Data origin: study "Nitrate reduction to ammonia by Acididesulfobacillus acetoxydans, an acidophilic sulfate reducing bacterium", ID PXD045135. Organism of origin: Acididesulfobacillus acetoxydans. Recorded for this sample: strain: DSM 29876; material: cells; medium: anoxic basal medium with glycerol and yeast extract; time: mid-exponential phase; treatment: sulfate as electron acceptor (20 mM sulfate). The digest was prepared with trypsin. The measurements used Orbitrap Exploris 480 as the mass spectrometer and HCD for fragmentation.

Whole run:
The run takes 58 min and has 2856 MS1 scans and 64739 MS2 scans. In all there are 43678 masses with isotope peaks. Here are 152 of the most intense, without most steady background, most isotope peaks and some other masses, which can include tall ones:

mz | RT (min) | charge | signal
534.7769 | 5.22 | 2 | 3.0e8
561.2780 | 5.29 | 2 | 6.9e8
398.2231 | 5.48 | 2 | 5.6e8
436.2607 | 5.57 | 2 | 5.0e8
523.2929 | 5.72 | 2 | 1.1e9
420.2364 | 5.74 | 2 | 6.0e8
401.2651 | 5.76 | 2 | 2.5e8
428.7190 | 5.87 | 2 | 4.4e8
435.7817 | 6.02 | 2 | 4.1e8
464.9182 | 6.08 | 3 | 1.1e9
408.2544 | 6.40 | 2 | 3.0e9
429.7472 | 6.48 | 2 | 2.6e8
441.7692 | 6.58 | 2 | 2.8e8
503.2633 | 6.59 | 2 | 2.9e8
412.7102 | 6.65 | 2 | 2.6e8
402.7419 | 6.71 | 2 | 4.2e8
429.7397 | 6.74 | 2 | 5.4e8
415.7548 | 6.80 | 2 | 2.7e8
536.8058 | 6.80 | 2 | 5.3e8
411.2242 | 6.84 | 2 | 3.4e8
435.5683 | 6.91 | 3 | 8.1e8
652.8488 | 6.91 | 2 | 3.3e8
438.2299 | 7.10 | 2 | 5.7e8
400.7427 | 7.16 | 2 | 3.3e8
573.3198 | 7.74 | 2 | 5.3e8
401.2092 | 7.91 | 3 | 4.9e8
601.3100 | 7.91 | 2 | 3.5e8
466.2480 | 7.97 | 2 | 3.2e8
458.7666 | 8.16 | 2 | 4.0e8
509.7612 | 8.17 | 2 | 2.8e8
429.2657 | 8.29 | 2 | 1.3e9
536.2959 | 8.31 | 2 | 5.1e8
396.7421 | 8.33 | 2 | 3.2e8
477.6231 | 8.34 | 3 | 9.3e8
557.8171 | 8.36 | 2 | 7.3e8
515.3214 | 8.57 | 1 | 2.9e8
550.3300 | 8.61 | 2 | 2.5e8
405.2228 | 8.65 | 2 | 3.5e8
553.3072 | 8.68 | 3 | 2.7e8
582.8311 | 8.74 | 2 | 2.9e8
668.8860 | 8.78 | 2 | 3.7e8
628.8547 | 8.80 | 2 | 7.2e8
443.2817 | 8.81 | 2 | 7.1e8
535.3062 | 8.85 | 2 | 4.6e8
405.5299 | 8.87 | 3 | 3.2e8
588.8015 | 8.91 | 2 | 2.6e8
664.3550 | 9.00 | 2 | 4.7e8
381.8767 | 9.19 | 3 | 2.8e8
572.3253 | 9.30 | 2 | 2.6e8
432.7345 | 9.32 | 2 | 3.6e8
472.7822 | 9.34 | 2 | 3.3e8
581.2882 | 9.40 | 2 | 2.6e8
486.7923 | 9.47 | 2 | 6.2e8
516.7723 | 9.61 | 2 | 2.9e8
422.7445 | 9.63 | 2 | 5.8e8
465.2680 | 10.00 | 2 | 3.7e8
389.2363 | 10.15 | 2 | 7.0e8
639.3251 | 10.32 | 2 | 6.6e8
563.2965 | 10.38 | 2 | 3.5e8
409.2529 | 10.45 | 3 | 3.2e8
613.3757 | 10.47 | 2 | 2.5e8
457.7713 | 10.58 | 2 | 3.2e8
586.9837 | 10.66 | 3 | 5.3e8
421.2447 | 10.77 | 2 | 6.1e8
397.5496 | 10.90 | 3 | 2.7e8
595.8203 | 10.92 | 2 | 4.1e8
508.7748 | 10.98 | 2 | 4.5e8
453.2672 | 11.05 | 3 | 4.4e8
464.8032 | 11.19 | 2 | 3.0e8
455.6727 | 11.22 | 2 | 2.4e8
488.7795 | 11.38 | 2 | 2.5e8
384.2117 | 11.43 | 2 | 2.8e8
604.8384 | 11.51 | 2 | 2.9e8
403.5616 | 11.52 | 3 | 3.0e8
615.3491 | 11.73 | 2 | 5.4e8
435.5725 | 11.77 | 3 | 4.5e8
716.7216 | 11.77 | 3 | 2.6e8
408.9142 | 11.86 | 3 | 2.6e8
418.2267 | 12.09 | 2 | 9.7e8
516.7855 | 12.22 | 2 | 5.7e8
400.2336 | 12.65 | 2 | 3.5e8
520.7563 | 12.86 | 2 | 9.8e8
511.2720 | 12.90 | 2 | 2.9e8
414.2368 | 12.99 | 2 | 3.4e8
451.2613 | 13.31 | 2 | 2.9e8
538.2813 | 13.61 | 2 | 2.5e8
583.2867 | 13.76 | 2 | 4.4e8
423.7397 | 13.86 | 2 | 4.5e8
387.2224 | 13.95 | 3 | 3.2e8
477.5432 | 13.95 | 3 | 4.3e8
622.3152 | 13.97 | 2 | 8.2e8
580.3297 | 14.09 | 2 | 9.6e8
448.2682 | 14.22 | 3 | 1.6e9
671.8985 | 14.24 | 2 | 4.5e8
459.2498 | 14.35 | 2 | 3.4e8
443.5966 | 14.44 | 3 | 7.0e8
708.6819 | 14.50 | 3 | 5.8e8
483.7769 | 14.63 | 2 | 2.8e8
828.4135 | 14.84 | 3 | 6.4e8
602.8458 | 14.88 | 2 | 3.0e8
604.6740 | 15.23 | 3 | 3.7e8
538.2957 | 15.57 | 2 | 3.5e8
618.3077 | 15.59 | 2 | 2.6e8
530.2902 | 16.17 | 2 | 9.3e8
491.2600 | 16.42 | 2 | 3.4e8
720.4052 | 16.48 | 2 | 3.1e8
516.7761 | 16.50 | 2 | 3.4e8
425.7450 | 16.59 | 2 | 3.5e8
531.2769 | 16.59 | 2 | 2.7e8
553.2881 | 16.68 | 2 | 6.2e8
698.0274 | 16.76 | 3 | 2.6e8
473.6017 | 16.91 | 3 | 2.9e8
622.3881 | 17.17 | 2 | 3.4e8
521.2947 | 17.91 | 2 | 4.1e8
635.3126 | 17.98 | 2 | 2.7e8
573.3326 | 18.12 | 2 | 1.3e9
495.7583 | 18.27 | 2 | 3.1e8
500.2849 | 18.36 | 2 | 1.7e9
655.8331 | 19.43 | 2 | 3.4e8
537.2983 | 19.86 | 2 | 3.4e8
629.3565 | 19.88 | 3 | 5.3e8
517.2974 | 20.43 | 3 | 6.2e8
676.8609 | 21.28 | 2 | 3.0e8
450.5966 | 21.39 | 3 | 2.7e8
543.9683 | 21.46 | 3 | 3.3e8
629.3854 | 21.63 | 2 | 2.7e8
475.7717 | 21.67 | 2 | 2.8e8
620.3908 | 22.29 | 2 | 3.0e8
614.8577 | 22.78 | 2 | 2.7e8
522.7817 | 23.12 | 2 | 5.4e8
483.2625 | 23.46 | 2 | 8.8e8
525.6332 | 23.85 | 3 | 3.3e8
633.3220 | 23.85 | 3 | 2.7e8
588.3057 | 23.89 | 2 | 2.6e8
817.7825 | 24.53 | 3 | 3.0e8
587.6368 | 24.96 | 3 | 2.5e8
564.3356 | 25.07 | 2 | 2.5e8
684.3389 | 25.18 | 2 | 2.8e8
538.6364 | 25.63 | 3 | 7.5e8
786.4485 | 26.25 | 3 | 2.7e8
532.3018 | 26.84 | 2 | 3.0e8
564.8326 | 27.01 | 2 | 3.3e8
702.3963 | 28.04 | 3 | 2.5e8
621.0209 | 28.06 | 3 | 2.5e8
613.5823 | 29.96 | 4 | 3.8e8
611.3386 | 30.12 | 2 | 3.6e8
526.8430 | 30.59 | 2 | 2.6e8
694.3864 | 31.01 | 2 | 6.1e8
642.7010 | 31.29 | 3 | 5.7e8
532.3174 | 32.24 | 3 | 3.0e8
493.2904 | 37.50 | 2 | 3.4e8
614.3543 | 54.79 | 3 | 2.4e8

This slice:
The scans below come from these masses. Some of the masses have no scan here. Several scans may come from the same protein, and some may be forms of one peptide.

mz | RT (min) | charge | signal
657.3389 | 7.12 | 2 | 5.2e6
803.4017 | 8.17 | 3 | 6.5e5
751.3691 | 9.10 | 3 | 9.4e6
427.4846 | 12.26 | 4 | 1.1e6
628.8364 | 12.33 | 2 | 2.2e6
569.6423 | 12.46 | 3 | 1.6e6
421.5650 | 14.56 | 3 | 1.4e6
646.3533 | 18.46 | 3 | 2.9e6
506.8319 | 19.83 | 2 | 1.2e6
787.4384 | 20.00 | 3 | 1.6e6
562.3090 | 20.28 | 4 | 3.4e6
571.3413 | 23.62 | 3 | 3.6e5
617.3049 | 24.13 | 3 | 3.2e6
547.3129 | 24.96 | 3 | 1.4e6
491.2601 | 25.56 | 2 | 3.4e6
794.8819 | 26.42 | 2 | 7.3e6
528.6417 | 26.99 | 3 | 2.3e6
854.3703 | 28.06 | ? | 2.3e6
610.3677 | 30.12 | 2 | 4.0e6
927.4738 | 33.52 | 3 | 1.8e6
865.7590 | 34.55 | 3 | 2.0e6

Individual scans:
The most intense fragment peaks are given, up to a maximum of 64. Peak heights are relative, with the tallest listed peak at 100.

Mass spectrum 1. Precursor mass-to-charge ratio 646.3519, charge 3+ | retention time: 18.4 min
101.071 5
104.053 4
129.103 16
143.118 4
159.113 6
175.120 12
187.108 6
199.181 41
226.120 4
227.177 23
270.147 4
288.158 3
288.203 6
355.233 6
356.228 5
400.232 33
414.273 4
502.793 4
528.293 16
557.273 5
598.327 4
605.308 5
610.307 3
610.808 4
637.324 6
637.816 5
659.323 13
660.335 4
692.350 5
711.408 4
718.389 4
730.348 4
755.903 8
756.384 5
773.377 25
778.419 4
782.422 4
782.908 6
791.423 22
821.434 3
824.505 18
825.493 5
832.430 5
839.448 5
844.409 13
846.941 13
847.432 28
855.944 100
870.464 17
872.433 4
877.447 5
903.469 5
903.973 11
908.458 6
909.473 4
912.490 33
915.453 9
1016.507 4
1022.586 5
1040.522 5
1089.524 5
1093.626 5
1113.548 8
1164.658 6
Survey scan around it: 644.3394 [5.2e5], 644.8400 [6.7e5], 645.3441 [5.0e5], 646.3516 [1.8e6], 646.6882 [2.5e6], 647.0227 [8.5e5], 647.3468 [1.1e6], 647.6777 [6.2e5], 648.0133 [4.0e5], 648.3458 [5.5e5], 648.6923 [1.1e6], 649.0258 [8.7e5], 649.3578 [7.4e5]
Ranked matches:
- ILEAGRIAPTAANMQPQR | secure, 99%
From: Nitroreductase TM1586 (DEACI_2483, A0A8S0W8W6)
Peak annotations: 101.071 imm. Q, 104.053 imm. M, 175.120 y1, 199.181 a2, 226.120 internal-QP, 227.177 b2, 270.147 internal-APT, 400.232 y3, 502.793 b10-H2O^2+, 528.293 y4, 557.273 y10^2+, 659.323 y5, 718.389 y13-H2O^2+, 755.903 y14^2+, 773.377 y6, 782.422 y15-H2O^2+, 782.908 y15-NH3^2+, 791.423 y15^2+, 824.505 b8, 844.409 y7, 846.941 y16-H2O^2+, 847.432 y16-NH3^2+, 855.944 y16^2+, 903.469 y17-H2O^2+, 903.973 y17-NH3^2+, 912.490 y17^2+, 915.453 y8, 1016.507 y9, 1022.586 b10, 1093.626 b11, 1113.548 y10, 1164.658 b12

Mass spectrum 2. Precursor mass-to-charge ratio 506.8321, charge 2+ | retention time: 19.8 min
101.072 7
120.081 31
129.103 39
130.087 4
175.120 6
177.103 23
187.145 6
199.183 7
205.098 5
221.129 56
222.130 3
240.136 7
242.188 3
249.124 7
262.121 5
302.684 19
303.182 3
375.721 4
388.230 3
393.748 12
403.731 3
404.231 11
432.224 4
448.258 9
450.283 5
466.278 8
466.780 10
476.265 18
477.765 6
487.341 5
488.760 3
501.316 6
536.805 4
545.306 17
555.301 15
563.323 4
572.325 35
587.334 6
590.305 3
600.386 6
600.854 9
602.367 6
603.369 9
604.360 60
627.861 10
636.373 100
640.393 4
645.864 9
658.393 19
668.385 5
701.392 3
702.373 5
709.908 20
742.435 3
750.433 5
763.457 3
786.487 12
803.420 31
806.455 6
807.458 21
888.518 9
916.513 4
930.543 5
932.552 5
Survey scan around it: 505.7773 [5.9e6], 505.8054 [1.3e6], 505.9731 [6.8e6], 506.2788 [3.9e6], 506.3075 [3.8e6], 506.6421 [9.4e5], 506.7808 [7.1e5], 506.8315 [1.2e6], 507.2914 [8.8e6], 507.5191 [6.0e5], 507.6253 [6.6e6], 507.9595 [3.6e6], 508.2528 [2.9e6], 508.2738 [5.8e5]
Ranked matches:
- LLKILEAGR | probable, 90%
From: Nitroreductase TM1586 (DEACI_2483, A0A8S0W8W6)
Peak annotations: 175.120 y1, 199.183 a2, 303.182 y3, 393.748 y7^2+, 432.224 y4, 545.306 y5, 658.393 y6, 786.487 y7
Apparently also in the isolation window: GFGFDKIAR (2+), giving 205.098 b2, 262.121 b3, 487.341 y4, 602.367 y5, 806.455 y7

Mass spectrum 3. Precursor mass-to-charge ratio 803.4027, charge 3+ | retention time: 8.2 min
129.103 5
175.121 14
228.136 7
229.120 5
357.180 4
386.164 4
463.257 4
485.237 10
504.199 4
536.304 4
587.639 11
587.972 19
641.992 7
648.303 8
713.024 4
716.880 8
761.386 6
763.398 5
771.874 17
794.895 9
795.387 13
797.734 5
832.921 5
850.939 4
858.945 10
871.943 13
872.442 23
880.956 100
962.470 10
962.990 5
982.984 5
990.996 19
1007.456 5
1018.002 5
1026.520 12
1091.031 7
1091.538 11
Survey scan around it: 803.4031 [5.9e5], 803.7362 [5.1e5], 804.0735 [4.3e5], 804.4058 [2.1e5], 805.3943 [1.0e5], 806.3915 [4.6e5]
Ranked matches:
- GAVEAGYPGSSPAGHPGSSRPGTRR | probable, 90%
From: Septum formation initiator (DEACI_0196, A0A8S0Y4E2)
Peak annotations: 175.121 y1, 228.136 b3, 229.120 internal-VE, 357.180 b4, 485.237 b6, 648.303 b7, 716.880 y14^2+, 794.895 y16-H2O^2+, 795.387 y16-NH3^2+, 797.734 precursor-NH3^3+, 871.943 y18-H2O^2+, 872.442 y18-NH3^2+, 880.956 y18^2+, 962.470 y19^2+, 990.996 y20^2+, 1018.002 y21-NH3^2+, 1026.520 y21^2+, 1091.031 y22^2+, 1091.538 y22^2+ isotope

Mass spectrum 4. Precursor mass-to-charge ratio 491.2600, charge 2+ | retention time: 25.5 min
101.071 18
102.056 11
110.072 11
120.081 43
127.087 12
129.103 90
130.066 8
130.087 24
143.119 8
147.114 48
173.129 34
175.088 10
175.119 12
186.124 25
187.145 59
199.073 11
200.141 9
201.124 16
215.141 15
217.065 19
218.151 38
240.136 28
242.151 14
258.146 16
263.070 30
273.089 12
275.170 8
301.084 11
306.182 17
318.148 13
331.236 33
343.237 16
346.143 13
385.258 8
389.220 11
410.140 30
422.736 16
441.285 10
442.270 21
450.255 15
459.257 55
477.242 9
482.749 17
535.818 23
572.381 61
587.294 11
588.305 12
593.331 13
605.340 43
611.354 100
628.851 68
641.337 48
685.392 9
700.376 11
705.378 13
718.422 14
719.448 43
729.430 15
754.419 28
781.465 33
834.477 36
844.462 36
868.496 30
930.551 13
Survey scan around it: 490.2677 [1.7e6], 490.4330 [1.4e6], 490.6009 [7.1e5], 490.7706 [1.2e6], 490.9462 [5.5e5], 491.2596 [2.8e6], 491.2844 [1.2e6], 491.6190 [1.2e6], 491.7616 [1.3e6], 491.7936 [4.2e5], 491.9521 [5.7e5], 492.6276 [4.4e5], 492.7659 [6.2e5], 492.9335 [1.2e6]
Ranked matches:
- M[Oxidation]DFLQLAK | secure, 99%
From: Nitroreductase TM1586 (DEACI_2483, A0A8S0W8W6)
Peak annotations: 101.071 imm. Q, 120.081 imm. F, 129.103 y1-H2O, 130.087 y1-NH3, 147.114 y1, 199.073 b2-CH4SO, 200.141 y2-H2O, 201.124 y2-NH3, 218.151 y2, 263.070 b2, 331.236 y3, 346.143 b3-CH4SO, 389.220 internal-FLQ, 410.140 b3, 441.285 y4-H2O, 442.270 y4-NH3, 459.257 precursor-CH4SO^2+, 482.749 precursor-NH3^2+, 572.381 y5, 719.448 y6, 834.477 y7

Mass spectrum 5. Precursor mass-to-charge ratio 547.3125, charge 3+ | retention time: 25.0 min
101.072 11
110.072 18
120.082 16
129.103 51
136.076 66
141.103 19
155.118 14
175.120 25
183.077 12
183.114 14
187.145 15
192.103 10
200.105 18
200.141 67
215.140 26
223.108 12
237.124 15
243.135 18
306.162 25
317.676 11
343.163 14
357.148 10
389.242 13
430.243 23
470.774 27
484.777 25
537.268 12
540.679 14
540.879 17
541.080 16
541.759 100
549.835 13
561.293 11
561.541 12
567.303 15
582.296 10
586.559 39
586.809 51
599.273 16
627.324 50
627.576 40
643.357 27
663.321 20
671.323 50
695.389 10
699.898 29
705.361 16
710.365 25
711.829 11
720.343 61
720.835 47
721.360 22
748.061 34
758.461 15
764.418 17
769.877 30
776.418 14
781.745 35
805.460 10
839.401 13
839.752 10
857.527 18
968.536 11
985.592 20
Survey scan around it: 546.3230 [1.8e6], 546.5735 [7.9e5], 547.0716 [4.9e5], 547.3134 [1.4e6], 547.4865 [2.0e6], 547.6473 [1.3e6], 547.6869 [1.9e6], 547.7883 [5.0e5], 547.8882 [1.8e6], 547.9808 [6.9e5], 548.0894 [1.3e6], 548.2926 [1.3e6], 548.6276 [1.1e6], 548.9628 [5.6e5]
Ranked matches:
- AQNDLLQVQVDKLR | probable, 90%
From: Septum formation initiator (DEACI_0196, A0A8S0Y4E2)
Peak annotations: 101.072 imm. Q, 175.120 y1, 183.077 b2-NH3, 200.105 b2, 200.141 y3-NH3^2+, 484.777 y8-NH3^2+, 549.835 y9^2+, 758.461 y6, 776.418 y13-NH3^2+, 857.527 y7, 985.592 y8

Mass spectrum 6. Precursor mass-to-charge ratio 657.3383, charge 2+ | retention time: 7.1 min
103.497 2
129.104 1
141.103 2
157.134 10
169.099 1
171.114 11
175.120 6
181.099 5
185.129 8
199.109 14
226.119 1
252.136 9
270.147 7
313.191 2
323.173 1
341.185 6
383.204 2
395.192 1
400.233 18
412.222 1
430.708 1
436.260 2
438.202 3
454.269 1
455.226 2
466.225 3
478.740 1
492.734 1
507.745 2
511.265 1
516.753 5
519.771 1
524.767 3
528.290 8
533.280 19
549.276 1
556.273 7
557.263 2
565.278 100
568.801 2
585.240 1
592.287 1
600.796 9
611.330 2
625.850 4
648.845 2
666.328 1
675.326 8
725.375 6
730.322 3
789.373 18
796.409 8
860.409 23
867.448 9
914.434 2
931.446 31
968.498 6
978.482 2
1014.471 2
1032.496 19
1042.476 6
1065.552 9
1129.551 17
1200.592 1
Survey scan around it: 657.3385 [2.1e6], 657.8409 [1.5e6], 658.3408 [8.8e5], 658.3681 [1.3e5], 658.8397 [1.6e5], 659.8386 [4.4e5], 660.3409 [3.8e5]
Compared with scan 1, the neutral mass is about 623.37 Da lighter. Shared peaks include scan 1's y1, y3 and y4. Shifted by that mass, divided by the ion's charge: that scan's y17^2+ to 600.796 (y11^2+ here).
Ranked matches:
- IAPTAANM[Oxidation]QPQR | secure, 99%
From: Nitroreductase TM1586 (DEACI_2483, A0A8S0W8W6)
Peak annotations: 141.103 internal-AP-CO, 157.134 a2, 169.099 internal-AP, 171.114 internal-PT-CO, 175.120 y1, 181.099 internal-PT-H2O, 185.129 b2, 199.109 internal-PT, 226.119 internal-QP, 252.136 internal-APT-H2O, 270.147 internal-APT, 341.185 internal-APTA, 383.204 y3-NH3, 395.192 y6^2+, 400.233 y3, 430.708 y7^2+, 436.260 b5-H2O, 454.269 b5, 455.226 internal-PTAAN, 466.225 y8^2+, 507.745 y9-H2O^2+, 511.265 y4-NH3, 516.753 y9^2+, 528.290 y4, 533.280 y10-CH4SO^2+, 556.273 y10-H2O^2+, 565.278 y10^2+, 568.801 y11-CH4SO^2+, 592.287 y11-NH3^2+, 600.796 y11^2+, 611.330 y5-CH4SO, 675.326 y5, 725.375 y6-CH4SO, 789.373 y6, 796.409 y7-CH4SO, 860.409 y7, 867.448 y8-CH4SO, 931.446 y8, 968.498 y9-CH4SO, 1032.496 y9, 1065.552 y10-CH4SO, 1129.551 y10, 1200.592 y11

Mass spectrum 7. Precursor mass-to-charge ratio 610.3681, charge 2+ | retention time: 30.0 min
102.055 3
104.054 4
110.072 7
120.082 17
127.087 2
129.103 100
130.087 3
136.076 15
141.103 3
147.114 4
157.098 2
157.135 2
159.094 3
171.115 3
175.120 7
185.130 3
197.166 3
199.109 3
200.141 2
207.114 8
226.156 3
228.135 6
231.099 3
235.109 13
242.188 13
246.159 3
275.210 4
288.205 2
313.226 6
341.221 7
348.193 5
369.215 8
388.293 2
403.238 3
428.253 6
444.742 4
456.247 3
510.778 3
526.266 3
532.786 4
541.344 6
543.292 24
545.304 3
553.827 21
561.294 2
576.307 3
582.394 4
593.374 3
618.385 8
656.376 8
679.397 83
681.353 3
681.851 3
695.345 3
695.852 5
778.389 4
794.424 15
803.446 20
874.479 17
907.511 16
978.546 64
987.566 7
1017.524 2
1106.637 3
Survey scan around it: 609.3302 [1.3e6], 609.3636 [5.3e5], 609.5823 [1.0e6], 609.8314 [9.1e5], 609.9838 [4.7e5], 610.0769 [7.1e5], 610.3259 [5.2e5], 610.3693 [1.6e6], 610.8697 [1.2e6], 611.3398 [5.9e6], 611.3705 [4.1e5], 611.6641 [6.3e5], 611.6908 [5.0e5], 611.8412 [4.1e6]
Ranked matches:
- IKALDPLFFR | secure, 99%
From: CRISPR-associated protein, Cmr3 (DEACI_0432, A0A8S0Y4A1)
Peak annotations: 120.082 imm. F, 157.135 internal-AL-CO, 175.120 y1, 185.130 internal-AL, 200.141 internal-KA, 242.188 b2, 313.226 b3, 428.253 internal-KALD, 541.344 b5, 553.827 y9^2+, 679.397 y5, 794.424 y6, 907.511 y7, 978.546 y8, 1106.637 y9
Apparently also in the isolation window: YALAFIPAEAR (2+), giving 235.109 b2, 246.159 y2, 348.193 b3, 543.292 y5, 656.376 y6, 803.446 y7, 874.479 y8, 987.566 y9

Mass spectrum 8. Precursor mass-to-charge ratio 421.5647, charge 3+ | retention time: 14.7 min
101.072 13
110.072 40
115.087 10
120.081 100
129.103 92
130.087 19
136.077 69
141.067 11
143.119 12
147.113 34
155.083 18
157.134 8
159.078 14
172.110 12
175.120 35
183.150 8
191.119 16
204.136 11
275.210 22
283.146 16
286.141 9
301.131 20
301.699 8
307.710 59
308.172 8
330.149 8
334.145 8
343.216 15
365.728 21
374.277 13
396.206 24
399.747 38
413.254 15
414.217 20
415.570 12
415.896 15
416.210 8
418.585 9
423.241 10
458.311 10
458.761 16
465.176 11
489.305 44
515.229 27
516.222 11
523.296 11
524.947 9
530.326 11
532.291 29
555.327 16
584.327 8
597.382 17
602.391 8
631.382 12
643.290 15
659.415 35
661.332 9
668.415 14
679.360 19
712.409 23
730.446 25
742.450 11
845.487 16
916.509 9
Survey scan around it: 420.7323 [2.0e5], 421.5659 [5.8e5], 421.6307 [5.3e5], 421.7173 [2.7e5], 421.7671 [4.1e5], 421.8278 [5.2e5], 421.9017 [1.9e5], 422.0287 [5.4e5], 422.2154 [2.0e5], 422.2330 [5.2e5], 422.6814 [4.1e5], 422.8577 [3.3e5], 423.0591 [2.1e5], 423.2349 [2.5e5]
Ranked matches:
- QAFADAGLDVKK | secure, 99%
From: Heterodisulfide reductase subunit A-like protein (DEACI_1460, A0A8S0W859)
Peak annotations: 101.072 a1, 120.081 imm. F, 129.103 y1-H2O, 130.087 y1-NH3, 147.113 y1, 172.110 a2, 275.210 y2, 286.141 internal-GLD, 301.699 y5^2+, 330.149 b3-NH3, 365.728 y7^2+, 374.277 y3, 423.241 y8^2+, 458.761 y9^2+, 489.305 y4, 515.229 b5-H2O, 523.296 y10-H2O^2+, 532.291 y10^2+, 602.391 y5, 643.290 b7-H2O, 659.415 y6, 730.446 y7, 845.487 y8, 916.509 y9

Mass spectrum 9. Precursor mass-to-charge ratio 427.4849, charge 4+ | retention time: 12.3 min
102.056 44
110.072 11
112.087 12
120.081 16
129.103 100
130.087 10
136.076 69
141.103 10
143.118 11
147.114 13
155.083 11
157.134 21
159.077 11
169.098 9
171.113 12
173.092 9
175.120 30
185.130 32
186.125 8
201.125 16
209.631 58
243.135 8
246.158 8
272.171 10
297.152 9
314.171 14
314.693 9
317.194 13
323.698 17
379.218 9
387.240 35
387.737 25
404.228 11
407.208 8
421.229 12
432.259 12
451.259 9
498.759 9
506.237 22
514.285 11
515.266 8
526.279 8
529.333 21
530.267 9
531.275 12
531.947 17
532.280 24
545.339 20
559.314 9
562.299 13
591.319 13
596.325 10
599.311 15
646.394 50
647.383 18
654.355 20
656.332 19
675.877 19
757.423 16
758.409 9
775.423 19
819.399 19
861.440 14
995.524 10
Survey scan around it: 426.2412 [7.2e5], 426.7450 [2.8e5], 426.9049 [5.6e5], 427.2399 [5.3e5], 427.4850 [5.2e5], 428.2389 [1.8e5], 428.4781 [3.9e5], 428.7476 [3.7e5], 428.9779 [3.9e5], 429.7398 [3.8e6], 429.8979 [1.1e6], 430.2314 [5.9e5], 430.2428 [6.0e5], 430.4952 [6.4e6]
Ranked matches:
- LGGEGKVAGYETIERK | secure, 99%
From: CRISPR-associated protein, Cmr3 (DEACI_0432, A0A8S0Y4A1)
Peak annotations: 102.056 imm. E, 112.087 imm. R-NH3, 129.103 y1-H2O, 130.087 y1-NH3, 136.076 imm. Y, 143.118 a2, 147.114 y1, 171.113 b2, 314.693 y5-H2O^2+, 323.698 y5^2+, 379.218 y6-H2O^2+, 432.259 y3, 531.275 b11^2+, 531.947 y15^3+, 532.280 y15^3+ isotope, 545.339 y4, 646.394 y5, 675.877 y12^2+, 757.423 y6-H2O, 758.409 y6-NH3, 775.423 y6, 995.524 y8

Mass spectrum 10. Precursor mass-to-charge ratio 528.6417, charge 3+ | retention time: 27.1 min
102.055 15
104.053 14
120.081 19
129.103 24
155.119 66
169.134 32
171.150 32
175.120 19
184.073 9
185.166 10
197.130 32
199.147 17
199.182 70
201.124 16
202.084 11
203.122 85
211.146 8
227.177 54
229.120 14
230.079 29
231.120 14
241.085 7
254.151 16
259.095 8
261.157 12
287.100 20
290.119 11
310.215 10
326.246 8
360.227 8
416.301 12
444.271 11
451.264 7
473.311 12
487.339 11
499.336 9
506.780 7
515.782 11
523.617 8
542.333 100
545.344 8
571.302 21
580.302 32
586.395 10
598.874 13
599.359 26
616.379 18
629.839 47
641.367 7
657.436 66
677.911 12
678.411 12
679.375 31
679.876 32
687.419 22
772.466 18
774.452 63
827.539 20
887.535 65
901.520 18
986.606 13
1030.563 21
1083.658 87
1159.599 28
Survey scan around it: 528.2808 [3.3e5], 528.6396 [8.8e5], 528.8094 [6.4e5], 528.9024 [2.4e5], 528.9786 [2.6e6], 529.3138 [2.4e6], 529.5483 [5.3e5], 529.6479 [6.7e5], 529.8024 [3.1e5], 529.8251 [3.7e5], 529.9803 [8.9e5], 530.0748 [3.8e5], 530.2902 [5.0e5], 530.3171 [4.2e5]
Ranked matches:
- LLVVEEEDGLAKLR | secure, 99%
From: Nitroreductase TM1586 (DEACI_2483, A0A8S0W8W6)
Peak annotations: 102.055 imm. E, 175.120 y1, 199.182 a2, 227.177 b2, 326.246 b3, 416.301 y3, 451.264 y8^2+, 487.339 y4, 506.780 y9-H2O^2+, 515.782 y9^2+, 571.302 y10-H2O^2+, 580.302 y10^2+, 629.839 y11^2+, 657.436 y6, 679.375 y12^2+, 679.876 y12^2+ isotope, 772.466 y7, 901.520 y8, 1030.563 y9, 1159.599 y10
Apparently also in the isolation window: VMGTLPVLSAAEIKR (3+), giving 231.120 b2, 545.344 y4, 616.379 y5, 687.419 y6, 774.452 y7, 887.535 y8, 986.606 y9, 1083.658 y10

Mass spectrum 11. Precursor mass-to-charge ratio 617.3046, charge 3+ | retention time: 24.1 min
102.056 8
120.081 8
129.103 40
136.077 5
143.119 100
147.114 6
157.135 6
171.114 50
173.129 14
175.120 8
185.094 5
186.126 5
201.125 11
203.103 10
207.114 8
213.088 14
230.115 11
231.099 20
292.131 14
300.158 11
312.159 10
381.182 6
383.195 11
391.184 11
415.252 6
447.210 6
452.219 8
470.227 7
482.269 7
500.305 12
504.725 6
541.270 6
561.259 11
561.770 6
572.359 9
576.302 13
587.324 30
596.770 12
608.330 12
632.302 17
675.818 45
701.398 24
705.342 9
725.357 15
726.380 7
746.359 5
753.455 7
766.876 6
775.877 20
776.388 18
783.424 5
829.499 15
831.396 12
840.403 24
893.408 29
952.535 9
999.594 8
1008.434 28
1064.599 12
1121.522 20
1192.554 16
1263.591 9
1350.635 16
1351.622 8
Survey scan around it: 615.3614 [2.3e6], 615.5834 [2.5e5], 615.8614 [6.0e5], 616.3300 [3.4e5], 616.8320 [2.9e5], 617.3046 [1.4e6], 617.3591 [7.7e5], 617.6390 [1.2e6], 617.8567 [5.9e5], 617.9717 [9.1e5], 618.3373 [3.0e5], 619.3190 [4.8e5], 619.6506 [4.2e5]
Ranked matches:
- AVETVSAALDGMEGKKDE | secure, 99%
From: Heterodisulfide reductase subunit A-like protein (DEACI_1460, A0A8S0W859)
Peak annotations: 102.056 imm. E, 143.119 a2, 171.114 b2, 173.129 internal-TV-CO, 186.126 internal-GK, 201.125 internal-TV, 203.103 internal-ET-CO, 213.088 internal-ET-H2O, 230.115 internal-SAA, 231.099 internal-ET, 300.158 b3, 383.195 b4-H2O, 391.184 y3, 447.210 y8^2+, 482.269 b5-H2O, 504.725 y9^2+, 561.259 y10^2+, 576.302 y5, 632.302 y12^2+, 675.818 y13^2+, 705.342 y6, 725.357 y14^2+, 766.876 y15-H2O^2+, 775.877 y15^2+, 831.396 y16-H2O^2+, 840.403 y16^2+, 893.408 y8, 1008.434 y9, 1121.522 y10, 1192.554 y11, 1263.591 y12, 1350.635 y13
Apparently also in the isolation window: SFGLKEAAALAR (2+), giving 175.120 y1, 292.131 b3, 701.398 y7, 829.499 y8, 999.594 y10

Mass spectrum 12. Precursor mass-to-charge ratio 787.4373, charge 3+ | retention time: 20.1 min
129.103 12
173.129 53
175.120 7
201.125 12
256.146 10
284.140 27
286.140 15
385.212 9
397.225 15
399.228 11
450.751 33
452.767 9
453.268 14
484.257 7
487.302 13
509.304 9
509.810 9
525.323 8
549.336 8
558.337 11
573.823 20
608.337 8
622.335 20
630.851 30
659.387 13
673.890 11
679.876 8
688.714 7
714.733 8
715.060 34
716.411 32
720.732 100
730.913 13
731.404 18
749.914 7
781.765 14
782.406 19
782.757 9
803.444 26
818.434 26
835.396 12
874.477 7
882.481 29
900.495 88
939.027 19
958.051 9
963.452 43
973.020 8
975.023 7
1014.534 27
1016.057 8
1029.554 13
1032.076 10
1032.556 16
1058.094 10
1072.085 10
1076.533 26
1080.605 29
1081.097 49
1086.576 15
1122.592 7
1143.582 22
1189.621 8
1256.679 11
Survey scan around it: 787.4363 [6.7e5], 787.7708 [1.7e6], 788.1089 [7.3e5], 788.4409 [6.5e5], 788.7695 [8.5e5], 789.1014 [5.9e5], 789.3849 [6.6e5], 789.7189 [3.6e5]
Ranked matches:
- SLPWIKHNKIENPSGTAGVVGR | secure, 99%
From: Hdr-like menaquinol oxidoreductase cytochrome b-like subunit (DEACI_0672, A0A8S0VVR9)
Peak annotations: 173.129 a2, 175.120 y1, 201.125 b2, 256.146 internal-PW-CO, 284.140 internal-PW, 397.225 internal-LPW, 450.751 y10^2+, 484.257 b4, 487.302 y5, 525.323 internal-PWIK, 558.337 y6, 659.387 y7, 673.890 b11^2+, 716.411 y8, 720.732 y20^3+, 730.913 b12^2+, 749.914 y15^2+, 781.765 precursor-NH3^3+, 803.444 y9, 818.434 y16^2+, 882.481 y17^2+, 900.495 y10, 939.027 y18^2+, 1014.534 y11, 1032.076 y19^2+, 1072.085 y20-NH3^2+, 1080.605 y20^2+, 1081.097 y20^2+ isotope, 1143.582 y12, 1256.679 y13
Apparently also in the isolation window: VGEVILGATSEQGGTR (2+), giving 286.140 b3, 385.212 b4, 835.396 y8, 963.452 y10, 1076.533 y11, 1189.621 y12

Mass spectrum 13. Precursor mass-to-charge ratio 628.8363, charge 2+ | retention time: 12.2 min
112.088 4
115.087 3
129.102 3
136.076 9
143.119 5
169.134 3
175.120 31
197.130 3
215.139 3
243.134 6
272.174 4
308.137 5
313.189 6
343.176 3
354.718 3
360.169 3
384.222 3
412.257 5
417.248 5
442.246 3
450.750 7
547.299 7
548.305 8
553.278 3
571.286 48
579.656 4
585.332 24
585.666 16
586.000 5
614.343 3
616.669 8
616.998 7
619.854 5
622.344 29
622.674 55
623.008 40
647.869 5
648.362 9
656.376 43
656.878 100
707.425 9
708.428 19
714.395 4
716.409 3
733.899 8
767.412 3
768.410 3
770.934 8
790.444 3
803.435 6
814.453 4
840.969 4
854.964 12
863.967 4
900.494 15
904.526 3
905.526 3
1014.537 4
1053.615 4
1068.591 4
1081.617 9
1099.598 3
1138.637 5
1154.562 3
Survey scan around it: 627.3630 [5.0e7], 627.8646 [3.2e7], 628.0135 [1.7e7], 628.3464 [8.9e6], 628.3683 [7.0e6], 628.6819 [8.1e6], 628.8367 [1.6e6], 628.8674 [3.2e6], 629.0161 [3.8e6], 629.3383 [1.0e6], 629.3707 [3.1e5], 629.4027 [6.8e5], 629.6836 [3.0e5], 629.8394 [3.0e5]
Against scan 12, this peptide measures about 1103.63 Da lighter. Shared peaks include that scan's y1, y8, y9, y10, y10^2+ and y11.
Ranked matches:
- IENPSGTAGVVGR | probable, 90%
From: Hdr-like menaquinol oxidoreductase cytochrome b-like subunit (DEACI_0672, A0A8S0VVR9)
Peak annotations: 112.088 imm. R-NH3, 175.120 y1, 215.139 a2, 243.134 b2, 450.750 y10^2+, 716.409 y8, 803.435 y9, 900.494 y10, 1014.537 y11

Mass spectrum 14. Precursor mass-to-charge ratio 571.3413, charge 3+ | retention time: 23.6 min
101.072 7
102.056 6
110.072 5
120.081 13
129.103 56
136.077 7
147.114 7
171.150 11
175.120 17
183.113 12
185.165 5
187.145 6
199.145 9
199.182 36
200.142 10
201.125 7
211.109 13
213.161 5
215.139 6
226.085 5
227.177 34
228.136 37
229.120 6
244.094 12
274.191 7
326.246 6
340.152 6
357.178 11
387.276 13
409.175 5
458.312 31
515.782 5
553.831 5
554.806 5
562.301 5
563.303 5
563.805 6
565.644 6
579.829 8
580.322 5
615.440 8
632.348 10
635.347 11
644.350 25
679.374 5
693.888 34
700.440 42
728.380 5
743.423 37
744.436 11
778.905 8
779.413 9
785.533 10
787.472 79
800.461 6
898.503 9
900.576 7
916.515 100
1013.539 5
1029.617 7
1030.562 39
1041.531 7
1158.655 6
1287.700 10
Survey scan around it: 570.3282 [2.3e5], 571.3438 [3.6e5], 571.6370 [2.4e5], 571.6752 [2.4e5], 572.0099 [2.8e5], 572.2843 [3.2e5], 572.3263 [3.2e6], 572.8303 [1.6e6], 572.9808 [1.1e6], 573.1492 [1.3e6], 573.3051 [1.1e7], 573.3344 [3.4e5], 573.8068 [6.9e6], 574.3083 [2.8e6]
Against scan 10, this peptide measures about 128.10 Da heavier. The peaks in common include that scan's b2 and b3. Shifted by that mass, divided by the ion's charge: scan 10's y4 to 615.440 (y5 here), y7 to 900.576 (y8 here), y8 to 1029.617 (y9 here), y9 to 1158.655 (y10 here), y9^2+ to 579.829 (y10^2+ here).
Ranked matches:
- LLVVEEEDGLAKLRK | secure, 99%
From: Nitroreductase TM1586 (DEACI_2483, A0A8S0W8W6)
Peak annotations: 102.056 imm. E, 129.103 y1-H2O, 147.114 y1, 199.182 a2, 200.142 y3-NH3^2+, 227.177 b2, 326.246 b3, 357.178 internal-DGLA, 579.829 y10^2+, 615.440 y5, 635.347 y11-H2O^2+, 644.350 y11^2+, 693.888 y12^2+, 743.423 y13^2+, 900.576 y8, 1029.617 y9, 1158.655 y10, 1287.700 y11

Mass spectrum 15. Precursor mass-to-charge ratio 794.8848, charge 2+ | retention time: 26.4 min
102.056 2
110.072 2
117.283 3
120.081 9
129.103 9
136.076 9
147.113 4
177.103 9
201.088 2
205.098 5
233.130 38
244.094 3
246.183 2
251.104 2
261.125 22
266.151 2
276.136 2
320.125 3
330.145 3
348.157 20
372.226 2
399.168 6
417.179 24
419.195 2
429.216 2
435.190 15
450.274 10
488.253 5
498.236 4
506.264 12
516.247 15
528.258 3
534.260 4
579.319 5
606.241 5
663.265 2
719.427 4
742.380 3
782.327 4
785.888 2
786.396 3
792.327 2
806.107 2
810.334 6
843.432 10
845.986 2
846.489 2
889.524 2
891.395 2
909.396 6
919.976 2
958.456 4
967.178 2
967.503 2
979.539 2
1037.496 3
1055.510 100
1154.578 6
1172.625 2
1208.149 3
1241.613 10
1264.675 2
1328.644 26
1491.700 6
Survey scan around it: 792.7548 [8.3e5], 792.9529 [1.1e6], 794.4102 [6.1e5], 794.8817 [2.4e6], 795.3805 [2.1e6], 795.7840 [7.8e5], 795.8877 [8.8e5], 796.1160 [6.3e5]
Ranked matches:
- PYSSVPDTYEGFVK | secure, 99%
From: Chemotaxis receptor methyltransferase CheR, N-terminal (DEACI_4018, A0A8S0Y4S7)
Peak annotations: 102.056 imm. E, 120.081 imm. F, 129.103 y1-H2O, 136.076 imm. Y, 147.113 y1, 177.103 internal-GF-CO, 205.098 internal-GF, 233.130 a2, 246.183 y2, 251.104 internal-YS, 261.125 b2, 330.145 b3-H2O, 348.157 b3, 417.179 b4-H2O, 435.190 b4, 450.274 y4, 506.264 a5, 516.247 b5-H2O, 528.258 y9^2+, 534.260 b5, 579.319 y5, 606.241 internal-PDTYE, 663.265 internal-PDTYEG, 742.380 y6, 843.432 y7, 958.456 y8, 1037.496 y9-H2O, 1055.510 y9, 1154.578 y10, 1241.613 y11, 1328.644 y12, 1491.700 y13

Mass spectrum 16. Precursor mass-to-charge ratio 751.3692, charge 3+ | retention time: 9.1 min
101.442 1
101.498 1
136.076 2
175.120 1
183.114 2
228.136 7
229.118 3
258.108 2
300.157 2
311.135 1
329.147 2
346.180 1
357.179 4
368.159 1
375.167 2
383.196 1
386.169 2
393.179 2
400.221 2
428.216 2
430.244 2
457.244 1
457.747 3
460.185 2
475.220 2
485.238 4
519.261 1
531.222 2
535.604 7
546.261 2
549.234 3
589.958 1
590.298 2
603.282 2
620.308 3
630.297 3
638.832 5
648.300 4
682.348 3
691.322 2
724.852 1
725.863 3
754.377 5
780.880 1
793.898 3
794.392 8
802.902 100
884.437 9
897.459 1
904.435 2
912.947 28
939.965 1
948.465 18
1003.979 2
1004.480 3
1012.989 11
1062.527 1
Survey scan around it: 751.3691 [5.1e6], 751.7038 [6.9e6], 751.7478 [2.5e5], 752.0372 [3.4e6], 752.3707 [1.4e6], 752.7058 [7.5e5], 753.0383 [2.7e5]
Against scan 3, this peptide measures about 156.10 Da lighter. Shared peaks include scan 3's b3, b4, b6, b7 and y1. Shifted by that mass, divided by the ion's charge: that scan's y14^2+ to 638.832 (y13^2+ here), y18^2+ to 802.902 (y17^2+ here), y19^2+ to 884.437 (y18^2+ here), y20^2+ to 912.947 (y19^2+ here), y21^2+ to 948.465 (y20^2+ here).
Ranked matches:
- GAVEAGYPGSSPAGHPGSSRPGTR | secure, 99%
From: Septum formation initiator (DEACI_0196, A0A8S0Y4E2)
Peak annotations: 136.076 imm. Y, 175.120 y1, 228.136 b3, 229.118 internal-VE, 258.108 internal-EAG, 300.157 internal-AVE, 329.147 internal-PGSS, 357.179 b4, 375.167 internal-GYPG, 400.221 a5, 428.216 b5, 430.244 y4, 457.244 a6, 457.747 y9^2+, 485.238 b6, 620.308 a7, 630.297 b7-H2O, 638.832 y13^2+, 648.300 b7, 682.348 y14^2+, 725.863 y15^2+, 754.377 y16^2+, 793.898 y17-H2O^2+, 794.392 y17-NH3^2+, 802.902 y17^2+, 884.437 y18^2+, 897.459 y9-NH3, 904.435 y19-NH3^2+, 912.947 y19^2+, 948.465 y20^2+, 1003.979 y21-H2O^2+, 1004.480 y21-NH3^2+, 1012.989 y21^2+, 1062.527 y22^2+

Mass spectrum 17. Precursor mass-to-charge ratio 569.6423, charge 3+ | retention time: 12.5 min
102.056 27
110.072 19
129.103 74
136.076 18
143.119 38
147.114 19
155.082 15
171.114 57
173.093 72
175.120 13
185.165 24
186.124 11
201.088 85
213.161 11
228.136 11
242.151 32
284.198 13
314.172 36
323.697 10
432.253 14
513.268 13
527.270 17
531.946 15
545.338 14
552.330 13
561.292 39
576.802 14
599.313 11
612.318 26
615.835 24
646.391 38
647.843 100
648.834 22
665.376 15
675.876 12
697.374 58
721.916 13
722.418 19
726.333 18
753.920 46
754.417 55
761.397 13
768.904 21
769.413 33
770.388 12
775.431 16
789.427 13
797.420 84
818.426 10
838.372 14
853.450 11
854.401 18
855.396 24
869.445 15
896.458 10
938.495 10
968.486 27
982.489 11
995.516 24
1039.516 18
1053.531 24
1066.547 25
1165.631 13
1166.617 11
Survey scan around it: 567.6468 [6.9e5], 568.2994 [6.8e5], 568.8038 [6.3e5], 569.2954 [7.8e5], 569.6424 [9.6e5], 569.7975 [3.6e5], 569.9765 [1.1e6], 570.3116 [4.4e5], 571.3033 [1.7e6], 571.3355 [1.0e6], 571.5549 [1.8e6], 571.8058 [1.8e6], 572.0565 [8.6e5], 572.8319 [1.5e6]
Same neutral mass as scan 9, in a different charge state and at about the same time. Shared peaks include that scan's y3, y4, y5, y5^2+, y6, y8, y12^2+ and y15^3+.
Ranked matches:
- LGGEGKVAGYETIERK | secure, 99%
From: CRISPR-associated protein, Cmr3 (DEACI_0432, A0A8S0Y4A1)
Peak annotations: 102.056 imm. E, 129.103 y1-H2O, 136.076 imm. Y, 143.119 a2, 147.114 y1, 171.114 b2, 228.136 b3, 323.697 y5^2+, 432.253 y3, 531.946 y15^3+, 545.338 y4, 646.391 y5, 675.876 y12^2+, 768.904 y14^2+, 769.413 b9, 775.431 y6, 797.420 y15^2+, 938.495 y7, 995.516 y8, 1066.547 y9, 1165.631 y10

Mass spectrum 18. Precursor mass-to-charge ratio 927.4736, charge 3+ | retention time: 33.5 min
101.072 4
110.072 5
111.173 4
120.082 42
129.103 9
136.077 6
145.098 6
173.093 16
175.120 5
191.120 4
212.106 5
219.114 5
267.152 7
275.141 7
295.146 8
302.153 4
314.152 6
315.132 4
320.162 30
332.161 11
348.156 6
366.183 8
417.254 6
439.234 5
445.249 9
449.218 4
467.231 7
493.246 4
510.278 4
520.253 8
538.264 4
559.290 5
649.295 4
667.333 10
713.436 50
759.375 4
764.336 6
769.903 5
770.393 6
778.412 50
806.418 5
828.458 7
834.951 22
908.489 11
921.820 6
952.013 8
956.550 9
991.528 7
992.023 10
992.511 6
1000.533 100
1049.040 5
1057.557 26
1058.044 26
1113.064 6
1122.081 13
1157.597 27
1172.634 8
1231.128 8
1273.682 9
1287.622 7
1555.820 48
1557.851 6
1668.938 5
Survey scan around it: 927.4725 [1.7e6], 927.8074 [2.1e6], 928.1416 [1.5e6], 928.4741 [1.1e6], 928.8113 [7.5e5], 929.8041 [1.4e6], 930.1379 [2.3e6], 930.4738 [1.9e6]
Ranked matches:
- TAFFAENPSFLPNATTDKDPTLNLR | secure, 99%
From: CRISPR-associated protein, Cmr3 (DEACI_0432, A0A8S0Y4A1)
Peak annotations: 120.082 imm. F, 145.098 a2, 173.093 b2, 175.120 y1, 191.120 internal-AF-CO, 212.106 internal-NP, 219.114 internal-AF, 267.152 internal-FF-CO, 295.146 internal-FF, 302.153 b3-H2O, 314.152 internal-PSF-H2O, 315.132 internal-AEN, 320.162 b3, 332.161 internal-PSF, 348.156 internal-FAE, 366.183 internal-AFF, 439.234 a4, 445.249 internal-PSFL, 449.218 b4-H2O, 467.231 b4, 510.278 a5, 520.253 b5-H2O, 538.264 b5, 649.295 b6-H2O, 713.436 y6, 764.336 b7-NH3, 769.903 y14-NH3^2+, 778.412 y14^2+, 828.458 y7, 834.951 y15^2+, 908.489 y16^2+, 952.013 y17^2+, 956.550 y8, 991.528 y18-H2O^2+, 992.023 y18-NH3^2+, 1000.533 y18^2+, 1049.040 y19-NH3^2+, 1057.557 y19^2+, 1113.064 y20-H2O^2+, 1122.081 y20^2+, 1157.597 y21^2+, 1172.634 y10, 1231.128 y22^2+, 1273.682 y11, 1555.820 y14

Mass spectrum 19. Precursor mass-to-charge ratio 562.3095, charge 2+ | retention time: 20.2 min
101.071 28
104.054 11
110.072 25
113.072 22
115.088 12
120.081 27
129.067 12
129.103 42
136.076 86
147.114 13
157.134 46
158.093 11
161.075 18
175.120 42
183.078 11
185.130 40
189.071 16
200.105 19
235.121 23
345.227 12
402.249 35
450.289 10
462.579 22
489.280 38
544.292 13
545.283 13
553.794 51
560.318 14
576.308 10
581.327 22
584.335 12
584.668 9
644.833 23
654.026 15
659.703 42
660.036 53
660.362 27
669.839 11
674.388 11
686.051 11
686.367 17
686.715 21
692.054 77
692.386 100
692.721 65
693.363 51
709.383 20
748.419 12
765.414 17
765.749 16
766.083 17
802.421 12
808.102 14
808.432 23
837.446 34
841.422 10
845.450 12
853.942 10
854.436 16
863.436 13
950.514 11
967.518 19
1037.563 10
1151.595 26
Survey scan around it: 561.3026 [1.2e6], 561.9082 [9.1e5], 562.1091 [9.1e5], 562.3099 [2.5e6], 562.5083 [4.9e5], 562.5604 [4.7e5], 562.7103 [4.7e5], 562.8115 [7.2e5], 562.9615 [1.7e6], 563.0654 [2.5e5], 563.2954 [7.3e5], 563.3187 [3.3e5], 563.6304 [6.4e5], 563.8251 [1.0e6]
Ranked matches:
- RILSFMNSR | uncertain, 60%
From: Chemotaxis receptor methyltransferase CheR, N-terminal (DEACI_4018, A0A8S0Y4S7), if the peptide is right
Peak annotations: 104.054 imm. M, 120.081 imm. F, 158.093 y1-NH3, 175.120 y1, 553.794 precursor-NH3^2+, 748.419 b6, 845.450 b7-NH3, 854.436 y7, 967.518 y8
Apparently also in the isolation window: GMLPHNSLGAQMFRK (3+), giving 147.114 y1, 189.071 b2, 581.327 y4, 709.383 y5, 1037.563 y9, 1151.595 y10

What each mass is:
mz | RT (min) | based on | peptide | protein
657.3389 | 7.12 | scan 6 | IAPTAANM[Oxidation]QPQR | Nitroreductase TM1586 (A0A8S0W8W6)
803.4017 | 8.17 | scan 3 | GAVEAGYPGSSPAGHPGSSRPGTRR | Septum formation initiator (A0A8S0Y4E2)
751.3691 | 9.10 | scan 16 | GAVEAGYPGSSPAGHPGSSRPGTR | Septum formation initiator (A0A8S0Y4E2)
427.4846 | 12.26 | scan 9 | LGGEGKVAGYETIERK | CRISPR-associated protein, Cmr3 (A0A8S0Y4A1)
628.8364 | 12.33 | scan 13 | IENPSGTAGVVGR | Hdr-like menaquinol oxidoreductase cytochrome b-like subunit (A0A8S0VVR9)
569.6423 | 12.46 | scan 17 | LGGEGKVAGYETIERK | CRISPR-associated protein, Cmr3 (A0A8S0Y4A1)
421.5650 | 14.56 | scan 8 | QAFADAGLDVKK | Heterodisulfide reductase subunit A-like protein (A0A8S0W859)
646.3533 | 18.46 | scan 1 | ILEAGRIAPTAANMQPQR | Nitroreductase TM1586 (A0A8S0W8W6)
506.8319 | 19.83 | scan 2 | LLKILEAGR | Nitroreductase TM1586 (A0A8S0W8W6)
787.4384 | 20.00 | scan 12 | SLPWIKHNKIENPSGTAGVVGR | Hdr-like menaquinol oxidoreductase cytochrome b-like subunit (A0A8S0VVR9)
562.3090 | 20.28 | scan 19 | RILSFMNSR (uncertain) | Chemotaxis receptor methyltransferase CheR, N-terminal (A0A8S0Y4S7), if the peptide is right
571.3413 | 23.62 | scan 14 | LLVVEEEDGLAKLRK | Nitroreductase TM1586 (A0A8S0W8W6)
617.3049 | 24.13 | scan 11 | AVETVSAALDGMEGKKDE | Heterodisulfide reductase subunit A-like protein (A0A8S0W859)
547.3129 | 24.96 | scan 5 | AQNDLLQVQVDKLR | Septum formation initiator (A0A8S0Y4E2)
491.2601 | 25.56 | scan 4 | M[Oxidation]DFLQLAK | Nitroreductase TM1586 (A0A8S0W8W6)
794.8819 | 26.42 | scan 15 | PYSSVPDTYEGFVK | Chemotaxis receptor methyltransferase CheR, N-terminal (A0A8S0Y4S7)
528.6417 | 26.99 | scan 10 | LLVVEEEDGLAKLR | Nitroreductase TM1586 (A0A8S0W8W6)
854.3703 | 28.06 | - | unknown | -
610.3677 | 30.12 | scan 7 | IKALDPLFFR | CRISPR-associated protein, Cmr3 (A0A8S0Y4A1)
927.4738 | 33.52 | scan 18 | TAFFAENPSFLPNATTDKDPTLNLR | CRISPR-associated protein, Cmr3 (A0A8S0Y4A1)
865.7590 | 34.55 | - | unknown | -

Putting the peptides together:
- Scans 1, 2, 4, 6, 10 and 14: 6 peptides of Nitroreductase TM1586 (DEACI_2483, A0A8S0W8W6). These scans cover residues 1-8 and 26-61 of its 174 residues.
- Scans 3, 5 and 16: 3 peptides of Septum formation initiator (DEACI_0196, A0A8S0Y4E2). These scans cover residues 34-58 and 115-128 of its 202 residues.
- Scans 7, 9, 17 and 18: 3 peptides of CRISPR-associated protein, Cmr3 (DEACI_0432, A0A8S0Y4A1). These scans cover residues 5-14, 44-68 and 223-238 of its 361 residues.
- Scans 8 and 11: 2 peptides of Heterodisulfide reductase subunit A-like protein (DEACI_1460, A0A8S0W859). These scans cover residues 81-92 and 107-124 of its 124 residues.
- Scans 12 and 13: 2 peptides of Hdr-like menaquinol oxidoreductase cytochrome b-like subunit (DEACI_0672, A0A8S0VVR9). These scans cover residues 71-92 of its 329 residues.